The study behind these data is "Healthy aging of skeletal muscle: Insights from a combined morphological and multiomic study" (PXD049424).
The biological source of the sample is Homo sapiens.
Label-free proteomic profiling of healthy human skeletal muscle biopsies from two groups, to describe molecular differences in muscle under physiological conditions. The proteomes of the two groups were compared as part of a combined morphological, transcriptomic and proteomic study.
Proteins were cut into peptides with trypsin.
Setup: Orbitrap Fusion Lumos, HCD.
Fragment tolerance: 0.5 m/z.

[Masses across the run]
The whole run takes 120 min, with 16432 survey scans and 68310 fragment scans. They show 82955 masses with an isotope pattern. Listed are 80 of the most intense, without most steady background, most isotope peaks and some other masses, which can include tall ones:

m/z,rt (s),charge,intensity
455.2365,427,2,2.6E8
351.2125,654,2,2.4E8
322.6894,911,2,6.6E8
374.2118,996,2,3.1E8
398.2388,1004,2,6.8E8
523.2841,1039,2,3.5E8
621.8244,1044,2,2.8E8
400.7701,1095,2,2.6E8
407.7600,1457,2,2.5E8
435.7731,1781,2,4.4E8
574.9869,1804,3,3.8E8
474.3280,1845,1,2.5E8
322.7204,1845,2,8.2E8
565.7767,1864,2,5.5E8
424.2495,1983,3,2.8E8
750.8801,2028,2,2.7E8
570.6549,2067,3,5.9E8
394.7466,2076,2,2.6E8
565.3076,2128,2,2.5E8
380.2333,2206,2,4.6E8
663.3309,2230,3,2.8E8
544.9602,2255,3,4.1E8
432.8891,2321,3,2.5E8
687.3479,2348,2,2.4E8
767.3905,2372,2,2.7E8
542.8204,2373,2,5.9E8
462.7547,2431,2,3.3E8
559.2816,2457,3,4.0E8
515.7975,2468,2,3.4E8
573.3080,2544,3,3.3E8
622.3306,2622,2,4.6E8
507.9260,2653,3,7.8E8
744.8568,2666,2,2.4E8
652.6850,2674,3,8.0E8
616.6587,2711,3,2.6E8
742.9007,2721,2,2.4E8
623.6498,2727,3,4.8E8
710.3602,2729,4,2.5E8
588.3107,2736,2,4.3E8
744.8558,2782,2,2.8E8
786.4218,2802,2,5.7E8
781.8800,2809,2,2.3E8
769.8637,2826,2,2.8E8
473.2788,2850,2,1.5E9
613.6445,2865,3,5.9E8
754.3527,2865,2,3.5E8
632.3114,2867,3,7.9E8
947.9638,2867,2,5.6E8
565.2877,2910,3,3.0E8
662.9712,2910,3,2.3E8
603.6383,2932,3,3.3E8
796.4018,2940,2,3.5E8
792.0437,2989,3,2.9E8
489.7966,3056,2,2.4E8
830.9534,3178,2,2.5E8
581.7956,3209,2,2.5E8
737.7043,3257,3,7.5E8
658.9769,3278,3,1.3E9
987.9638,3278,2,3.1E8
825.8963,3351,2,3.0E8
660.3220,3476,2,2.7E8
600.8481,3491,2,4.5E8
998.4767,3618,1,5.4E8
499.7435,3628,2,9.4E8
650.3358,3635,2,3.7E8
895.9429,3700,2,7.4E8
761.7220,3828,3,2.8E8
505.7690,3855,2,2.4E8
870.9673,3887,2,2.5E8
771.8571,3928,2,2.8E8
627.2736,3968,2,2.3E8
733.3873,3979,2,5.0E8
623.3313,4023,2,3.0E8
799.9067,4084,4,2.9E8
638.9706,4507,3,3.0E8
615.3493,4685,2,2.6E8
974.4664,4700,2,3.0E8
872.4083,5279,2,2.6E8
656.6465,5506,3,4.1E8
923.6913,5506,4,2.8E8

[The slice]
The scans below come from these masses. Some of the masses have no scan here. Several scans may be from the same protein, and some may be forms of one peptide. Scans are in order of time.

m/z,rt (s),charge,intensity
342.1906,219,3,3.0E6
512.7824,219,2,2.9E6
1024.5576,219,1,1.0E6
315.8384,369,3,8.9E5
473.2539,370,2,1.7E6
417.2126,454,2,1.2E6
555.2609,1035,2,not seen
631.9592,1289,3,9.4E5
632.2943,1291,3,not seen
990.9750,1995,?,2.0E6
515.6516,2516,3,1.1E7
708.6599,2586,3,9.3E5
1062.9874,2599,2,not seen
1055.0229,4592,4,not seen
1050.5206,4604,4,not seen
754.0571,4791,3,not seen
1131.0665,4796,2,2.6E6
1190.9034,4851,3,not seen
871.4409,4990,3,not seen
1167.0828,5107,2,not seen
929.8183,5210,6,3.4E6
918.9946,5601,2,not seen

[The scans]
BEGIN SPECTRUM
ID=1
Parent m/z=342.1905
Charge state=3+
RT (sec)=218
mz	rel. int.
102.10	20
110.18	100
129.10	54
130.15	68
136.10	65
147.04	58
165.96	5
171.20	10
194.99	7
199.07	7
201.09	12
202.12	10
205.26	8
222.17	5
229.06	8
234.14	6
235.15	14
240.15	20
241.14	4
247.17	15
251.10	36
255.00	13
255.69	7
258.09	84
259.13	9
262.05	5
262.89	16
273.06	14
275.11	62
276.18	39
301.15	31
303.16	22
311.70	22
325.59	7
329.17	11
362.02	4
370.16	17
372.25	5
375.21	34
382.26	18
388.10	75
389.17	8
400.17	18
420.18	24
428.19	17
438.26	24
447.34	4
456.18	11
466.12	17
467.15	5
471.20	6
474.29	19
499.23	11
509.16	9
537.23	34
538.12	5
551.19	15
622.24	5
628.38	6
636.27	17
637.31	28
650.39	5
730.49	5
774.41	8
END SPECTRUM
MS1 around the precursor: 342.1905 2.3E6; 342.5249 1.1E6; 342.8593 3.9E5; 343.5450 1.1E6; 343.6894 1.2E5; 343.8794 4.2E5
Peptide call: IHHYVVEK (99%)
Protein: Titin (TTN, Q8WZ42)
What each peak is:
147.04 → y1
375.21 → y3
474.29 → y4
637.31 → y5
774.41 → y6
456.18 → y7(2+)
251.10 → b2
551.19 → b4
650.39 → b5
325.59 → b5(2+)
129.10 → y1-H2O
447.34 → y7-H2O(2+)
370.16 → b3-H2O
388.10 → b3 or y6(2+)
110.18 → imm(H)
136.10 → imm(Y)

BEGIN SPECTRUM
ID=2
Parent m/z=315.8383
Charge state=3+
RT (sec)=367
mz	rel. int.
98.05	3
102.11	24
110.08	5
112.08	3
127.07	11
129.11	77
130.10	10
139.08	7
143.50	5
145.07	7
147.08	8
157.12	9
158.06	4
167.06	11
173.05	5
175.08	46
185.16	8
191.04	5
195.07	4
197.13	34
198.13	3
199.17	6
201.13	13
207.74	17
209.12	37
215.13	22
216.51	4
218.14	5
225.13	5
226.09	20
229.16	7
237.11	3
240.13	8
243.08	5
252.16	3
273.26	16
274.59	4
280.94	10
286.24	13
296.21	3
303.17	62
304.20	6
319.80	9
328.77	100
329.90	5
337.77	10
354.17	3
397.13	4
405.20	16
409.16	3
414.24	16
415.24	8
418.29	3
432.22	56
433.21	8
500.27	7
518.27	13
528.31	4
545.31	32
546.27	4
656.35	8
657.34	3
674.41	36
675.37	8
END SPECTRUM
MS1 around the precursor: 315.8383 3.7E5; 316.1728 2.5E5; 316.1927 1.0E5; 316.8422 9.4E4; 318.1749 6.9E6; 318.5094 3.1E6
Peptide call: DGVEIEKR (99%)
Protein: Titin (TTN, Q8WZ42)
What each peak is:
175.08 → y1
303.17 → y2
432.22 → y3
545.31 → y4
273.26 → y4(2+)
674.41 → y5
337.77 → y5(2+)
173.05 → b2
201.13 → b4(2+)
157.12 → y1-H2O
286.24 → y2-NH3
414.24 → y3-H2O
145.07 → a2
433.21 → y3 iso1
546.27 → y4 iso1
675.37 → y5 iso1

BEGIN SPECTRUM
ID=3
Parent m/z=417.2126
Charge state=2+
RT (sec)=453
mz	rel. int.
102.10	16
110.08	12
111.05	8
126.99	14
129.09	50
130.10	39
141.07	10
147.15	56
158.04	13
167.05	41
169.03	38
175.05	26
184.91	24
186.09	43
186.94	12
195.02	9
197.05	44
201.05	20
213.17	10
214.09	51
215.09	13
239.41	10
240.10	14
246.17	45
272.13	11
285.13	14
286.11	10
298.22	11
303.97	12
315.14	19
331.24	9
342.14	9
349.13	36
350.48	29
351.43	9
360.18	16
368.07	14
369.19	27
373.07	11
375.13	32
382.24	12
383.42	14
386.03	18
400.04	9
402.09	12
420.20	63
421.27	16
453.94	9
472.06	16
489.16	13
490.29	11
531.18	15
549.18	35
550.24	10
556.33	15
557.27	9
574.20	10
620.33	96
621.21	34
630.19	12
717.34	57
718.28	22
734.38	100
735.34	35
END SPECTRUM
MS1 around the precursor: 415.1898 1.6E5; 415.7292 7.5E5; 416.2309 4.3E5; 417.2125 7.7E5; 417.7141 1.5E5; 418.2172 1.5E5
Peptide call: VNAEACVK (90%)
Protein: Titin (TTN, Q8WZ42)
What each peak is:
147.15 → y1
246.17 → y2
349.13 → y3
420.20 → y4
549.18 → y5
620.33 → y6
734.38 → y7
214.09 → b2
285.13 → b3
129.09 → y1-H2O
197.05 → b2-NH3
186.09 → a2
421.27 → y4 iso1
550.24 → y5 iso1
621.21 → y6 iso1
735.34 → y7 iso1

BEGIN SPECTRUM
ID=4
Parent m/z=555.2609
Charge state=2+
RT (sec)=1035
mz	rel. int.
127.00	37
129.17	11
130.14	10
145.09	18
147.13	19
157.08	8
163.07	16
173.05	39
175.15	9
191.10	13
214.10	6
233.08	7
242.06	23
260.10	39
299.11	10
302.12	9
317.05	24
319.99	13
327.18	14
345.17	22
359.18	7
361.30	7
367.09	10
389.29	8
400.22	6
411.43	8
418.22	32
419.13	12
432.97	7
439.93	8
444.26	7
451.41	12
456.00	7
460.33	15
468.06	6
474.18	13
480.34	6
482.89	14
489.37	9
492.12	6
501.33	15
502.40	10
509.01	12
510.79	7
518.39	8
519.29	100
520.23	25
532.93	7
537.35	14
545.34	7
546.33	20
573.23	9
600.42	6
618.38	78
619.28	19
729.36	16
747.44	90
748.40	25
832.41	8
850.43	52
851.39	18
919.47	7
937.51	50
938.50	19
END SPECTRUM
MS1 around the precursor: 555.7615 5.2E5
Peptide call: GDSCEVTGTIK (90%)
Protein: Titin (TTN, Q8WZ42)
What each peak is:
147.13 → y1
361.30 → y3
418.22 → y4
519.29 → y5
618.38 → y6
747.44 → y7
850.43 → y8
937.51 → y9
173.05 → b2
492.12 → b5
129.17 → y1-H2O
400.22 → y4-H2O
501.33 → y5-H2O
600.42 → y6-H2O
919.47 → y9-H2O
242.06 → b3-H2O
345.17 → b4-H2O
474.18 → b5-H2O
573.23 → b6-H2O
145.09 → a2
260.10 → b3 or y2
832.41 → y8-H2O or b9-H2O
546.33 → precursor-H2O(2+)
419.13 → y4 iso1
520.23 → y5 iso1
619.28 → y6 iso1
748.40 → y7 iso1
851.39 → y8 iso1
938.50 → y9 iso1

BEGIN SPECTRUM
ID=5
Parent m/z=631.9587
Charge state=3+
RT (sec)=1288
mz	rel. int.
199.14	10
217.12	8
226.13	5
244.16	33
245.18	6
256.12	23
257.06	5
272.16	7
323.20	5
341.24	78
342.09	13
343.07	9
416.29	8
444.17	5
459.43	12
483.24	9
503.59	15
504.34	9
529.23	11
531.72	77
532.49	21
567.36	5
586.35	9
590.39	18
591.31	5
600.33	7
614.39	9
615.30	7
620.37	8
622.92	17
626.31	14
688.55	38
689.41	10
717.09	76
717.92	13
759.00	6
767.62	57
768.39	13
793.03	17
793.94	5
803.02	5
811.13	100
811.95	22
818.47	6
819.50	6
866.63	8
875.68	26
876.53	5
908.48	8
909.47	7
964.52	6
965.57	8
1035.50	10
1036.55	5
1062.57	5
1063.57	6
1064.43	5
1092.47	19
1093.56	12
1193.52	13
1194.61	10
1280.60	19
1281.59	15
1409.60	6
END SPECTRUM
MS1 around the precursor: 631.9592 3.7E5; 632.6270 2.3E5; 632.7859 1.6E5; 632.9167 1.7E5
Peptide call: GSESTGPVTCRDEYAPPK (90%)
Protein: Titin (TTN, Q8WZ42)
What each peak is:
244.16 → y2
341.24 → y3
819.50 → y7
590.39 → y10(2+)
688.55 → y12(2+)
459.43 → y12(3+)
717.09 → y13(2+)
767.62 → y14(2+)
811.13 → y15(2+)
875.68 → y16(2+)
226.13 → y2-H2O
323.20 → y3-H2O
866.63 → y16-H2O(2+)
256.12 → b3-H2O
444.17 → b5-H2O
529.23 → b11-H2O(2+)
626.31 → precursor-H2O(3+)

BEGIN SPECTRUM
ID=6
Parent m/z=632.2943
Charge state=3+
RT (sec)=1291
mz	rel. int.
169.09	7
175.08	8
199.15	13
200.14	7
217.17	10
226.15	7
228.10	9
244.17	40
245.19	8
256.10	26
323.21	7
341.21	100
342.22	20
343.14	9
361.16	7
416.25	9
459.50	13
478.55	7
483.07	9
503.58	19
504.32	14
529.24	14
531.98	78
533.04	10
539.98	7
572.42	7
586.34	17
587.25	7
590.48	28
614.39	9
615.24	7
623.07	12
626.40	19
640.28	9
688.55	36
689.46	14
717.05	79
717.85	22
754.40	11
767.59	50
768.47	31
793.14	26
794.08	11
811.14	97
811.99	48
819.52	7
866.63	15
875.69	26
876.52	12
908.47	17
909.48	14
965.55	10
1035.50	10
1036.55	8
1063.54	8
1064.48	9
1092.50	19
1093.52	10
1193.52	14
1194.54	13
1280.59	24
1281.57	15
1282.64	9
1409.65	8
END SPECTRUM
Peptide call: GSESTGPVTCRDEYAPPK isolated at M+1 (90%)
Protein: Titin (TTN, Q8WZ42)
What each peak is:
244.17 → y2
341.21 → y3
819.52 → y7
539.98 → y9(2+)
590.48 → y10(2+)
640.28 → y11(2+)
688.55 → y12(2+)
459.50 → y12(3+)
717.05 → y13(2+)
478.55 → y13(3+)
767.59 → y14(2+)
811.14 → y15(2+)
875.69 → y16(2+)
361.16 → b4
226.15 → y2-H2O
323.21 → y3-H2O
256.10 → b3-H2O
529.24 → b11-H2O(2+)

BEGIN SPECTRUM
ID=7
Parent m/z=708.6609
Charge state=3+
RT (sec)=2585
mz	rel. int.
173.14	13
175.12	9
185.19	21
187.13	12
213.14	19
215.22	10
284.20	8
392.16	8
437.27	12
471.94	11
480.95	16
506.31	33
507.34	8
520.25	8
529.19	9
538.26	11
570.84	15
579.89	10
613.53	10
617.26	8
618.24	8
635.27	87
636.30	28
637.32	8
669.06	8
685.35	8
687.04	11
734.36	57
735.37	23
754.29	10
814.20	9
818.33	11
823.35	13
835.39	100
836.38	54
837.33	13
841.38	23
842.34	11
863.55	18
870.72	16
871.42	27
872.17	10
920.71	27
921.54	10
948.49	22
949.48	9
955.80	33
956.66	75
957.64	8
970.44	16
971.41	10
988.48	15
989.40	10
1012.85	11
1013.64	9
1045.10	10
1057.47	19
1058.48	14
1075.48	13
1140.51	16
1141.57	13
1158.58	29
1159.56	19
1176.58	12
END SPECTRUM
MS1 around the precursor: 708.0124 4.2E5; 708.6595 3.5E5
Peptide call: ADIHTTDSFSTLTVENCNR (90%)
Protein: Titin (TTN, Q8WZ42)
What each peak is:
175.12 → y1
392.16 → y3
506.31 → y4
635.27 → y5
734.36 → y6
835.39 → y7
948.49 → y8
187.13 → b2
437.27 → b4
754.29 → b7
841.38 → b8
988.48 → b9
1075.48 → b10
1176.58 → b11
617.26 → y5-H2O
520.25 → b5-H2O
823.35 → b8-H2O
970.44 → b9-H2O
1057.47 → b10-H2O
1158.58 → b11-H2O
579.89 → b11-H2O(2+)
687.04 → b13-H2O(2+)
538.26 → b5 or b10(2+)
507.34 → y4 iso1
636.30 → y5 iso1
735.37 → y6 iso1
836.38 → y7 iso1
842.34 → b8 iso1
949.48 → y8 iso1
971.41 → b9-H2O iso1
989.40 → b9 iso1
1058.48 → b10-H2O iso1
1159.56 → b11-H2O iso1

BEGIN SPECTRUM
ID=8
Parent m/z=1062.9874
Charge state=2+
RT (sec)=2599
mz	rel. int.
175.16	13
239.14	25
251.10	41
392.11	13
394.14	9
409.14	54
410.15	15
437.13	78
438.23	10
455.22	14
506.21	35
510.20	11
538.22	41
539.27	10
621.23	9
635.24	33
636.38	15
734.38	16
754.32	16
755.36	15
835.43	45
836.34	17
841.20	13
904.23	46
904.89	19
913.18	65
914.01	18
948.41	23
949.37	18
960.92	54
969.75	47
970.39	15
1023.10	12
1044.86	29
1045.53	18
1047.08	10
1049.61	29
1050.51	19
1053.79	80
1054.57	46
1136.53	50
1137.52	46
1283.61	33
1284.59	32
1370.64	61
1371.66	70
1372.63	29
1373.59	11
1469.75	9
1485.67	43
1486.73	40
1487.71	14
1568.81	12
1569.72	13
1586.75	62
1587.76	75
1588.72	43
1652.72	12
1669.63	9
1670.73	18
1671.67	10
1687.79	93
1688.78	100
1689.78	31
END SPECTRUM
Peptide call: ADIHTTDSFSTLTVENCNR isolated at M+1 (90%)
Protein: Titin (TTN, Q8WZ42)
What each peak is:
175.16 → y1
392.11 → y3
506.21 → y4
635.24 → y5
734.38 → y6
835.43 → y7
948.41 → y8
1049.61 → y9
1136.53 → y10
1283.61 → y11
1370.64 → y12
1485.67 → y13
1586.75 → y14
1687.79 → y15
913.18 → y16(2+)
969.75 → y17(2+)
437.13 → b4
538.22 → b5
754.32 → b7
1569.72 → y14-NH3
1670.73 → y15-NH3
621.23 → b6-H2O
970.39 → b9-H2O
510.20 → a5
1053.79 → precursor-H2O(2+)
438.23 → b4 iso1
539.27 → b5 iso1
636.38 → y5 iso1
836.34 → y7 iso1
949.37 → y8 iso1
1050.51 → y9 iso1
1284.59 → y11 iso1
1486.73 → y13 iso1
1587.76 → y14 iso1
1671.67 → y15-NH3 iso1
1688.78 → y15 iso1

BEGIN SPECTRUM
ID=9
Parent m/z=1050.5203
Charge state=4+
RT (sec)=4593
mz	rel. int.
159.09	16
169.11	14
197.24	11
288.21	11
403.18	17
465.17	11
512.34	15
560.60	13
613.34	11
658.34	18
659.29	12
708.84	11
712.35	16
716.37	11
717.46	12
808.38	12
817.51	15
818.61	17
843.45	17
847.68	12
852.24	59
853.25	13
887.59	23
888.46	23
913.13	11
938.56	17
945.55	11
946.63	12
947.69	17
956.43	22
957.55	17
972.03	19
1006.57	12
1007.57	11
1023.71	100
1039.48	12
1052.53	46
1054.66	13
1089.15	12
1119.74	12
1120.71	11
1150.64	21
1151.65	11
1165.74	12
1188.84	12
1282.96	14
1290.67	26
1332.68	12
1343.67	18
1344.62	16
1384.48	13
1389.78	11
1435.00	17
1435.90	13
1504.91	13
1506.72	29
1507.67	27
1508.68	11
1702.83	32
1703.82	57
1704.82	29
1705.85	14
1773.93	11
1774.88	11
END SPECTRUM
Peptide call: IPGPPGKPVIYNVTSDGMSLTWDAPVYD[Dehydrated]GGSEVTGFHVEK (20%); alternatively IPGPPGKPVIYNVTSDGMSLTWDAPVYDGGSE[Dehydrated]VTGFHVEK (10%); alternatively IPGPPGKPVIYNVTSDGMSLTWDAPVYDGGS[Dehydrated]EVTGFHVEK (5%)
The site of the modification is ambiguous.
Protein: Titin (TTN, Q8WZ42), if the peptide is right
What each peak is, taking the likeliest candidate:
512.34 → y4
716.37 → y6
817.51 → y7
1343.67 → y13
1506.72 → y14
1702.83 → y16
852.24 → y16(2+)
1773.93 → y17
887.59 → y17(2+)
1188.84 → y22(2+)
1282.96 → y24(2+)
843.45 → b9
560.60 → b11(2+)
1332.68 → b13
717.46 → b14(2+)
818.61 → b16(2+)
938.56 → b10-H2O
1119.74 → b11 or y31(3+)
159.09 → imm(W)
1344.62 → y13 iso1
1507.67 → y14 iso1
1774.88 → y17 iso1

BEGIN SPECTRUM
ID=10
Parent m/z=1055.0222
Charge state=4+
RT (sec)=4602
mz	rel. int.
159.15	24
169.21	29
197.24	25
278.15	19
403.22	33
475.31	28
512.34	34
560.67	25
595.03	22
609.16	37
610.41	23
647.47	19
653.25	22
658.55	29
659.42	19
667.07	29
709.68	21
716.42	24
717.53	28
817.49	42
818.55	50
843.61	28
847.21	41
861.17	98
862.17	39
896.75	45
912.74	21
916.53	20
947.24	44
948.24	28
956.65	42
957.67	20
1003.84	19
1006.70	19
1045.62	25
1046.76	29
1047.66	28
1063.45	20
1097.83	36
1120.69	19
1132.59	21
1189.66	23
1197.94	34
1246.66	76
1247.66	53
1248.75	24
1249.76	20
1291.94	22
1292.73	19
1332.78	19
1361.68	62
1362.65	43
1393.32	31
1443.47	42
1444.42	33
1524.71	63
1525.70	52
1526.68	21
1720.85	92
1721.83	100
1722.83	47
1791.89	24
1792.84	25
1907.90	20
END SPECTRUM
Peptide call: IPGPPGKPVIYNVTSDGMSLTWDAPVYDGGSEVTGFHVEK (99%)
Protein: Titin (TTN, Q8WZ42)
What each peak is:
512.34 → y4
659.42 → y5
716.42 → y6
817.49 → y7
916.53 → y8
1045.62 → y9
1132.59 → y10
1189.66 → y11
1246.66 → y12
1361.68 → y13
1524.71 → y14
1720.85 → y16
861.17 → y16(2+)
1791.89 → y17
896.75 → y17(2+)
1097.83 → y20(2+)
1197.94 → y22(2+)
1291.94 → y24(2+)
1443.47 → y27(2+)
647.47 → b7
843.61 → b9
956.65 → b10
560.67 → b11(2+)
1332.78 → b13
667.07 → b13(2+)
717.53 → b14(2+)
818.55 → b16(2+)
847.21 → b17(2+)
912.74 → b18(2+)
1063.45 → b21(2+)
1003.84 → b20-H2O(2+)
159.15 → imm(W)
957.67 → b10 iso1
1247.66 → y12 iso1
1362.65 → y13 iso1
1525.70 → y14 iso1
1721.83 → y16 iso1
1792.84 → y17 iso1

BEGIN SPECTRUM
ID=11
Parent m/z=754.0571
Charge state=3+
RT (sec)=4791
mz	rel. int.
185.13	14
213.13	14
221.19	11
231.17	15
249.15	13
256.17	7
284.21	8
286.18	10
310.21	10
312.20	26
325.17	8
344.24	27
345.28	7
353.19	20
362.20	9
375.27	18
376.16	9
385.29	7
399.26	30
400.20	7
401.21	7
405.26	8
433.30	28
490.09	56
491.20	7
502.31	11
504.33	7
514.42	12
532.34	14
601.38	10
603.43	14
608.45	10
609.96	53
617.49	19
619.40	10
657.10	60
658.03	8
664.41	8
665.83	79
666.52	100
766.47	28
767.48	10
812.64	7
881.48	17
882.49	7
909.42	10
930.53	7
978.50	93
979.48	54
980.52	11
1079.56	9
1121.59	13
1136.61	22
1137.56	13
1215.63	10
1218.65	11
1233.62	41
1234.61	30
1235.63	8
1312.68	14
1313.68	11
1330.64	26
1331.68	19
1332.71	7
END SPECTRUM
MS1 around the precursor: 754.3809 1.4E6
Peptide call: FTLAVSPVDPPGTPDYIDVTR (99%)
Protein: Titin (TTN, Q8WZ42)
What each peak is:
375.27 → y3
603.43 → y5
766.47 → y6
881.48 → y7
978.50 → y8
1079.56 → y9
1136.61 → y10
1233.62 → y11
617.49 → y11(2+)
1330.64 → y12
665.83 → y12(2+)
249.15 → b2
362.20 → b3
433.30 → b4
532.34 → b5
619.40 → b6
310.21 → b6(2+)
930.53 → b9
1215.63 → y11-H2O
608.45 → y11-H2O(2+)
1312.68 → y12-H2O
657.10 → y12-H2O(2+)
812.64 → y15-H2O(2+)
231.17 → b2-H2O
344.24 → b3-H2O
601.38 → b6-H2O
221.19 → a2
405.26 → a4
504.33 → a5
490.09 → y8(2+) or y4
514.42 → b10(2+) or b5-H2O
767.48 → y6 iso1
882.49 → y7 iso1
979.48 → y8 iso1
1137.56 → y10 iso1
1234.61 → y11 iso1
1313.68 → y12-H2O iso1
1331.68 → y12 iso1

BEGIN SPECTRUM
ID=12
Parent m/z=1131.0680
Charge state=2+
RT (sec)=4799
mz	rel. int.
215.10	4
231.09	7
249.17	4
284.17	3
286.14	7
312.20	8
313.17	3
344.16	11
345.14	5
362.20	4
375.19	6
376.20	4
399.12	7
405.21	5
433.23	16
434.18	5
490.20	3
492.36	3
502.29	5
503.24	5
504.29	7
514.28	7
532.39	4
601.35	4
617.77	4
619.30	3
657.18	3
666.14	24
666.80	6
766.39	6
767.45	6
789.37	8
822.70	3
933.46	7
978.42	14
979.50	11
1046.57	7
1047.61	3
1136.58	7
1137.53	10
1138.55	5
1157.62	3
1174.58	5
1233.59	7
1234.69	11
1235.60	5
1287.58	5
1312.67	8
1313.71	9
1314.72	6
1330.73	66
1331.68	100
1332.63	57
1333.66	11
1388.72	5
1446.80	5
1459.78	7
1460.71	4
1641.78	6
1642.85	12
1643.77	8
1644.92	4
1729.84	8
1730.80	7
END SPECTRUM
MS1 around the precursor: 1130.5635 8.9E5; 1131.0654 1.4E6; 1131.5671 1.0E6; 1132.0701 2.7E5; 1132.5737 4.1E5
Peptide call: none found

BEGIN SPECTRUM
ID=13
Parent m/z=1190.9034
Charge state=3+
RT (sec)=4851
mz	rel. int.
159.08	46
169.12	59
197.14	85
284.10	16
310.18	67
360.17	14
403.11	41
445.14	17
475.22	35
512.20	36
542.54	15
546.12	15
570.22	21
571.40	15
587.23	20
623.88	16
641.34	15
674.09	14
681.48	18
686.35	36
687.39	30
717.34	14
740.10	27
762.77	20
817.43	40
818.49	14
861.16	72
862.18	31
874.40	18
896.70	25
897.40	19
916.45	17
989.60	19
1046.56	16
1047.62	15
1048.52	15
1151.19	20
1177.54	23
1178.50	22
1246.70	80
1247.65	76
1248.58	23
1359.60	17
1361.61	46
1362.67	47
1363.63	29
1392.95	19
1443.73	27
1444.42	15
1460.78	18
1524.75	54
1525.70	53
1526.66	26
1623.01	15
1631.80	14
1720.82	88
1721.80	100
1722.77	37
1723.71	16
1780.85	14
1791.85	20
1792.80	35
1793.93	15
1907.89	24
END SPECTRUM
Relative to scan 10, the neutral mass is about 646.37 Da lighter. Shared peaks include scan 10's y8, y12, y13, y14, y16, y16(2+), y17 and y17(2+). Shifted by that mass, divided by the ion's charge: scan 10's b9 to 197.14 (b2 here), b10 to 310.18 (b3 here), b13 to 686.35 (b6 here), b21(2+) to 740.10 (b14(2+) here).
Peptide call: PVIYNVTSDGMSLTWDAPVYDGGSEVTGFHVEK (90%)
Protein: Titin (TTN, Q8WZ42)
What each peak is:
512.20 → y4
817.43 → y7
916.45 → y8
1246.70 → y12
623.88 → y12(2+)
1361.61 → y13
681.48 → y13(2+)
1524.75 → y14
762.77 → y14(2+)
1720.82 → y16
861.16 → y16(2+)
1791.85 → y17
896.70 → y17(2+)
1392.95 → y26(2+)
197.14 → b2
310.18 → b3
587.23 → b5
686.35 → b6
874.40 → b8
1046.56 → b10
1177.54 → b11
740.10 → b14(2+)
641.34 → y5-H2O
570.22 → b5-NH3
1359.60 → b13-H2O
1460.78 → b14-H2O
169.12 → a2
989.60 → b9 or y28-H2O(3+)
159.08 → imm(W)
818.49 → y7 iso1
1247.65 → y12 iso1
1362.67 → y13 iso1
1525.70 → y14 iso1
1721.80 → y16 iso1

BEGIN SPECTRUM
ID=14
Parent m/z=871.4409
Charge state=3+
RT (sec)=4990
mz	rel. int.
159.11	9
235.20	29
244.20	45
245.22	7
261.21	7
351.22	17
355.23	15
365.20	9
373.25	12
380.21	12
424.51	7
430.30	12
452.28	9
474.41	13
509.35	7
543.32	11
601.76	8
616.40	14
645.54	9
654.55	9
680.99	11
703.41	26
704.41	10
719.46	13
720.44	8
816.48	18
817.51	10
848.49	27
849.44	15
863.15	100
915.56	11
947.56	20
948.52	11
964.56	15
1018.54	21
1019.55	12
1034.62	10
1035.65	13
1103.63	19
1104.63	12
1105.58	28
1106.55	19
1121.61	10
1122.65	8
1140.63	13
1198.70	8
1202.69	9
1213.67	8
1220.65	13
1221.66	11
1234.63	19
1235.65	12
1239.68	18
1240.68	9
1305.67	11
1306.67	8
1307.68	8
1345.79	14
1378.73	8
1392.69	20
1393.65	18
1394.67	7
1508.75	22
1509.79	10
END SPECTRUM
Peptide call: PGPVTGPIEVSSVSAESCVLSWGEPK (90%)
Protein: Titin (TTN, Q8WZ42)
What each peak is:
244.20 → y2
373.25 → y3
430.30 → y4
616.40 → y5
703.41 → y6
816.48 → y7
915.56 → y8
1018.54 → y9
1105.58 → y10
1234.63 → y11
1305.67 → y12
1392.69 → y13
351.22 → b4
452.28 → b5
509.35 → b6
719.46 → b8
848.49 → b9
474.41 → b10(2+)
1034.62 → b11
1121.61 → b12
1220.65 → b13
1307.68 → b14
654.55 → b14(2+)
1378.73 → b15
355.23 → y3-H2O
1103.63 → b12-H2O
1202.69 → b13-H2O
601.76 → b13-H2O(2+)
645.54 → b14-H2O(2+)
680.99 → b15-H2O(2+)
947.56 → b10 or y18(2+)
159.11 → imm(W)
704.41 → y6 iso1
720.44 → b8 iso1
817.51 → y7 iso1
1019.55 → y9 iso1
1104.63 → b12-H2O iso1
1106.55 → y10 iso1
1221.66 → b13 iso1
1235.65 → y11 iso1
1306.67 → y12 iso1
1393.65 → y13 iso1

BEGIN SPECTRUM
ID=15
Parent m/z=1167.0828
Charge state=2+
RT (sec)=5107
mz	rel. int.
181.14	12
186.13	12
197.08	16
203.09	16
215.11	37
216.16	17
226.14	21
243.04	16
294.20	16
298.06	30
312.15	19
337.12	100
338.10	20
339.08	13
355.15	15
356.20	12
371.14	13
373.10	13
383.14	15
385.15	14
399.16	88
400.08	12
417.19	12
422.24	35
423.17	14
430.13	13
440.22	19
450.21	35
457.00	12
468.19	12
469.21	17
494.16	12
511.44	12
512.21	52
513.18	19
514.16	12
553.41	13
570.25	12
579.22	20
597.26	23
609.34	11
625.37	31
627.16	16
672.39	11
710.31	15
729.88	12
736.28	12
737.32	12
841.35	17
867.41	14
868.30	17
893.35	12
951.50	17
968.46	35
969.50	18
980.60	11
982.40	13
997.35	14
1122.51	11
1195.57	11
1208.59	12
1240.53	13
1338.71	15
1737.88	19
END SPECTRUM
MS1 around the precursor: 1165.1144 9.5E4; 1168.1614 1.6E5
Peptide call: EPQIEPTADLTGITNQLITC[+47.9847]K (35%)
Protein: Titin (TTN, Q8WZ42), if the peptide is right
What each peak is:
298.06 → y2
399.16 → y3
512.21 → y4
625.37 → y5
867.41 → y7
968.46 → y8
570.25 → y10(2+)
355.15 → b3
468.19 → b4
597.26 → b5
1195.57 → b11
494.16 → y4-H2O
736.28 → y6-NH3
951.50 → y8-NH3
337.12 → b3-H2O
450.21 → b4-H2O
579.22 → b5-H2O
440.22 → a4
400.08 → y3 iso1
513.18 → y4 iso1
969.50 → y8 iso1

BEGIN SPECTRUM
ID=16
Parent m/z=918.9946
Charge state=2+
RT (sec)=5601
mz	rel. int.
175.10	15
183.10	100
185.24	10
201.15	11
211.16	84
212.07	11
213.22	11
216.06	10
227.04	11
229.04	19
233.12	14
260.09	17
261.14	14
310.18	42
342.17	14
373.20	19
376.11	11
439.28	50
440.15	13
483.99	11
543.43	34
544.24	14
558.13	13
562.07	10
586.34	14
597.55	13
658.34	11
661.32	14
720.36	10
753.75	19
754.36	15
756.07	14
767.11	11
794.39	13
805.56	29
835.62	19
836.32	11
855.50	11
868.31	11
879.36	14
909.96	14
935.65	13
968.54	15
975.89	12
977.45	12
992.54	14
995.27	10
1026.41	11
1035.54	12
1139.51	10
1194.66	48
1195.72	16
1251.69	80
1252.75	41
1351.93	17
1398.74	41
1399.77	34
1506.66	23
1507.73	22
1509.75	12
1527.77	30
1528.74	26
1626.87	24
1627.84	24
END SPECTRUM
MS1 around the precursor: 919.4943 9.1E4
Peptide call: PIVEFGPEYFDGLIIK (99%)
Protein: Titin (TTN, Q8WZ42)
What each peak is:
260.09 → y2
373.20 → y3
543.43 → y5
658.34 → y6
805.56 → y7
968.54 → y8
1194.66 → y10
1251.69 → y11
1398.74 → y12
1527.77 → y13
1626.87 → y14
211.16 → b2
310.18 → b3
439.28 → b4
586.34 → b5
1509.75 → y13-H2O
183.10 → a2
909.96 → precursor-H2O(2+)
440.15 → b4 iso1
544.24 → y5 iso1
1195.72 → y10 iso1
1252.75 → y11 iso1
1399.77 → y12 iso1
1528.74 → y13 iso1
1627.84 → y14 iso1

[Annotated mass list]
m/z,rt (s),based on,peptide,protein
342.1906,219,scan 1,IHHYVVEK,TTN
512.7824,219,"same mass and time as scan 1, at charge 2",IHHYVVEK,TTN
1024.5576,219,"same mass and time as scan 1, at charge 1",IHHYVVEK,TTN
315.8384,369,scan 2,DGVEIEKR,TTN
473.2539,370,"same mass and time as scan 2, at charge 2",DGVEIEKR,TTN
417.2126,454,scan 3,VNAEACVK,TTN
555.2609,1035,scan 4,GDSCEVTGTIK,TTN
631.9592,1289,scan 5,GSESTGPVTCRDEYAPPK,TTN
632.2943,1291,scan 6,GSESTGPVTCRDEYAPPK isolated at M+1,TTN
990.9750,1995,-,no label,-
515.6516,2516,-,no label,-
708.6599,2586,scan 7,ADIHTTDSFSTLTVENCNR,TTN
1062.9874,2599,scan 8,ADIHTTDSFSTLTVENCNR isolated at M+1,TTN
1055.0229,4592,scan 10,IPGPPGKPVIYNVTSDGMSLTWDAPVYDGGSEVTGFHVEK,TTN
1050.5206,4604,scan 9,IPGPPGKPVIYNVTSDGMSLTWDAPVYD[Dehydrated]GGSEVTGFHVEK (only a guess),"TTN, if the peptide is right"
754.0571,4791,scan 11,FTLAVSPVDPPGTPDYIDVTR,TTN
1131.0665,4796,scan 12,no label,-
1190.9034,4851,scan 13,PVIYNVTSDGMSLTWDAPVYDGGSEVTGFHVEK,TTN
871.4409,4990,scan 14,PGPVTGPIEVSSVSAESCVLSWGEPK,TTN
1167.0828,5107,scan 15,EPQIEPTADLTGITNQLITC[+47.9847]K (only a guess),"TTN, if the peptide is right"
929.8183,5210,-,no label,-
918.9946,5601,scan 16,PIVEFGPEYFDGLIIK,TTN

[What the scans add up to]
- Scans 1, 2, 3, 4, 5, 6, 7, 8, 10, 11, 13, 14 and 16: 11 peptides of Titin (TTN, Q8WZ42). These scans cover residues 28683-28722, 28775-28795, 28883-28898, 28922-28929, 29230-29237, 29264-29274, 29329-29347, 29407-29414, 29668-29693 and 29955-29972 of its 34350 residues. Scans 9 and 15 may belong here too.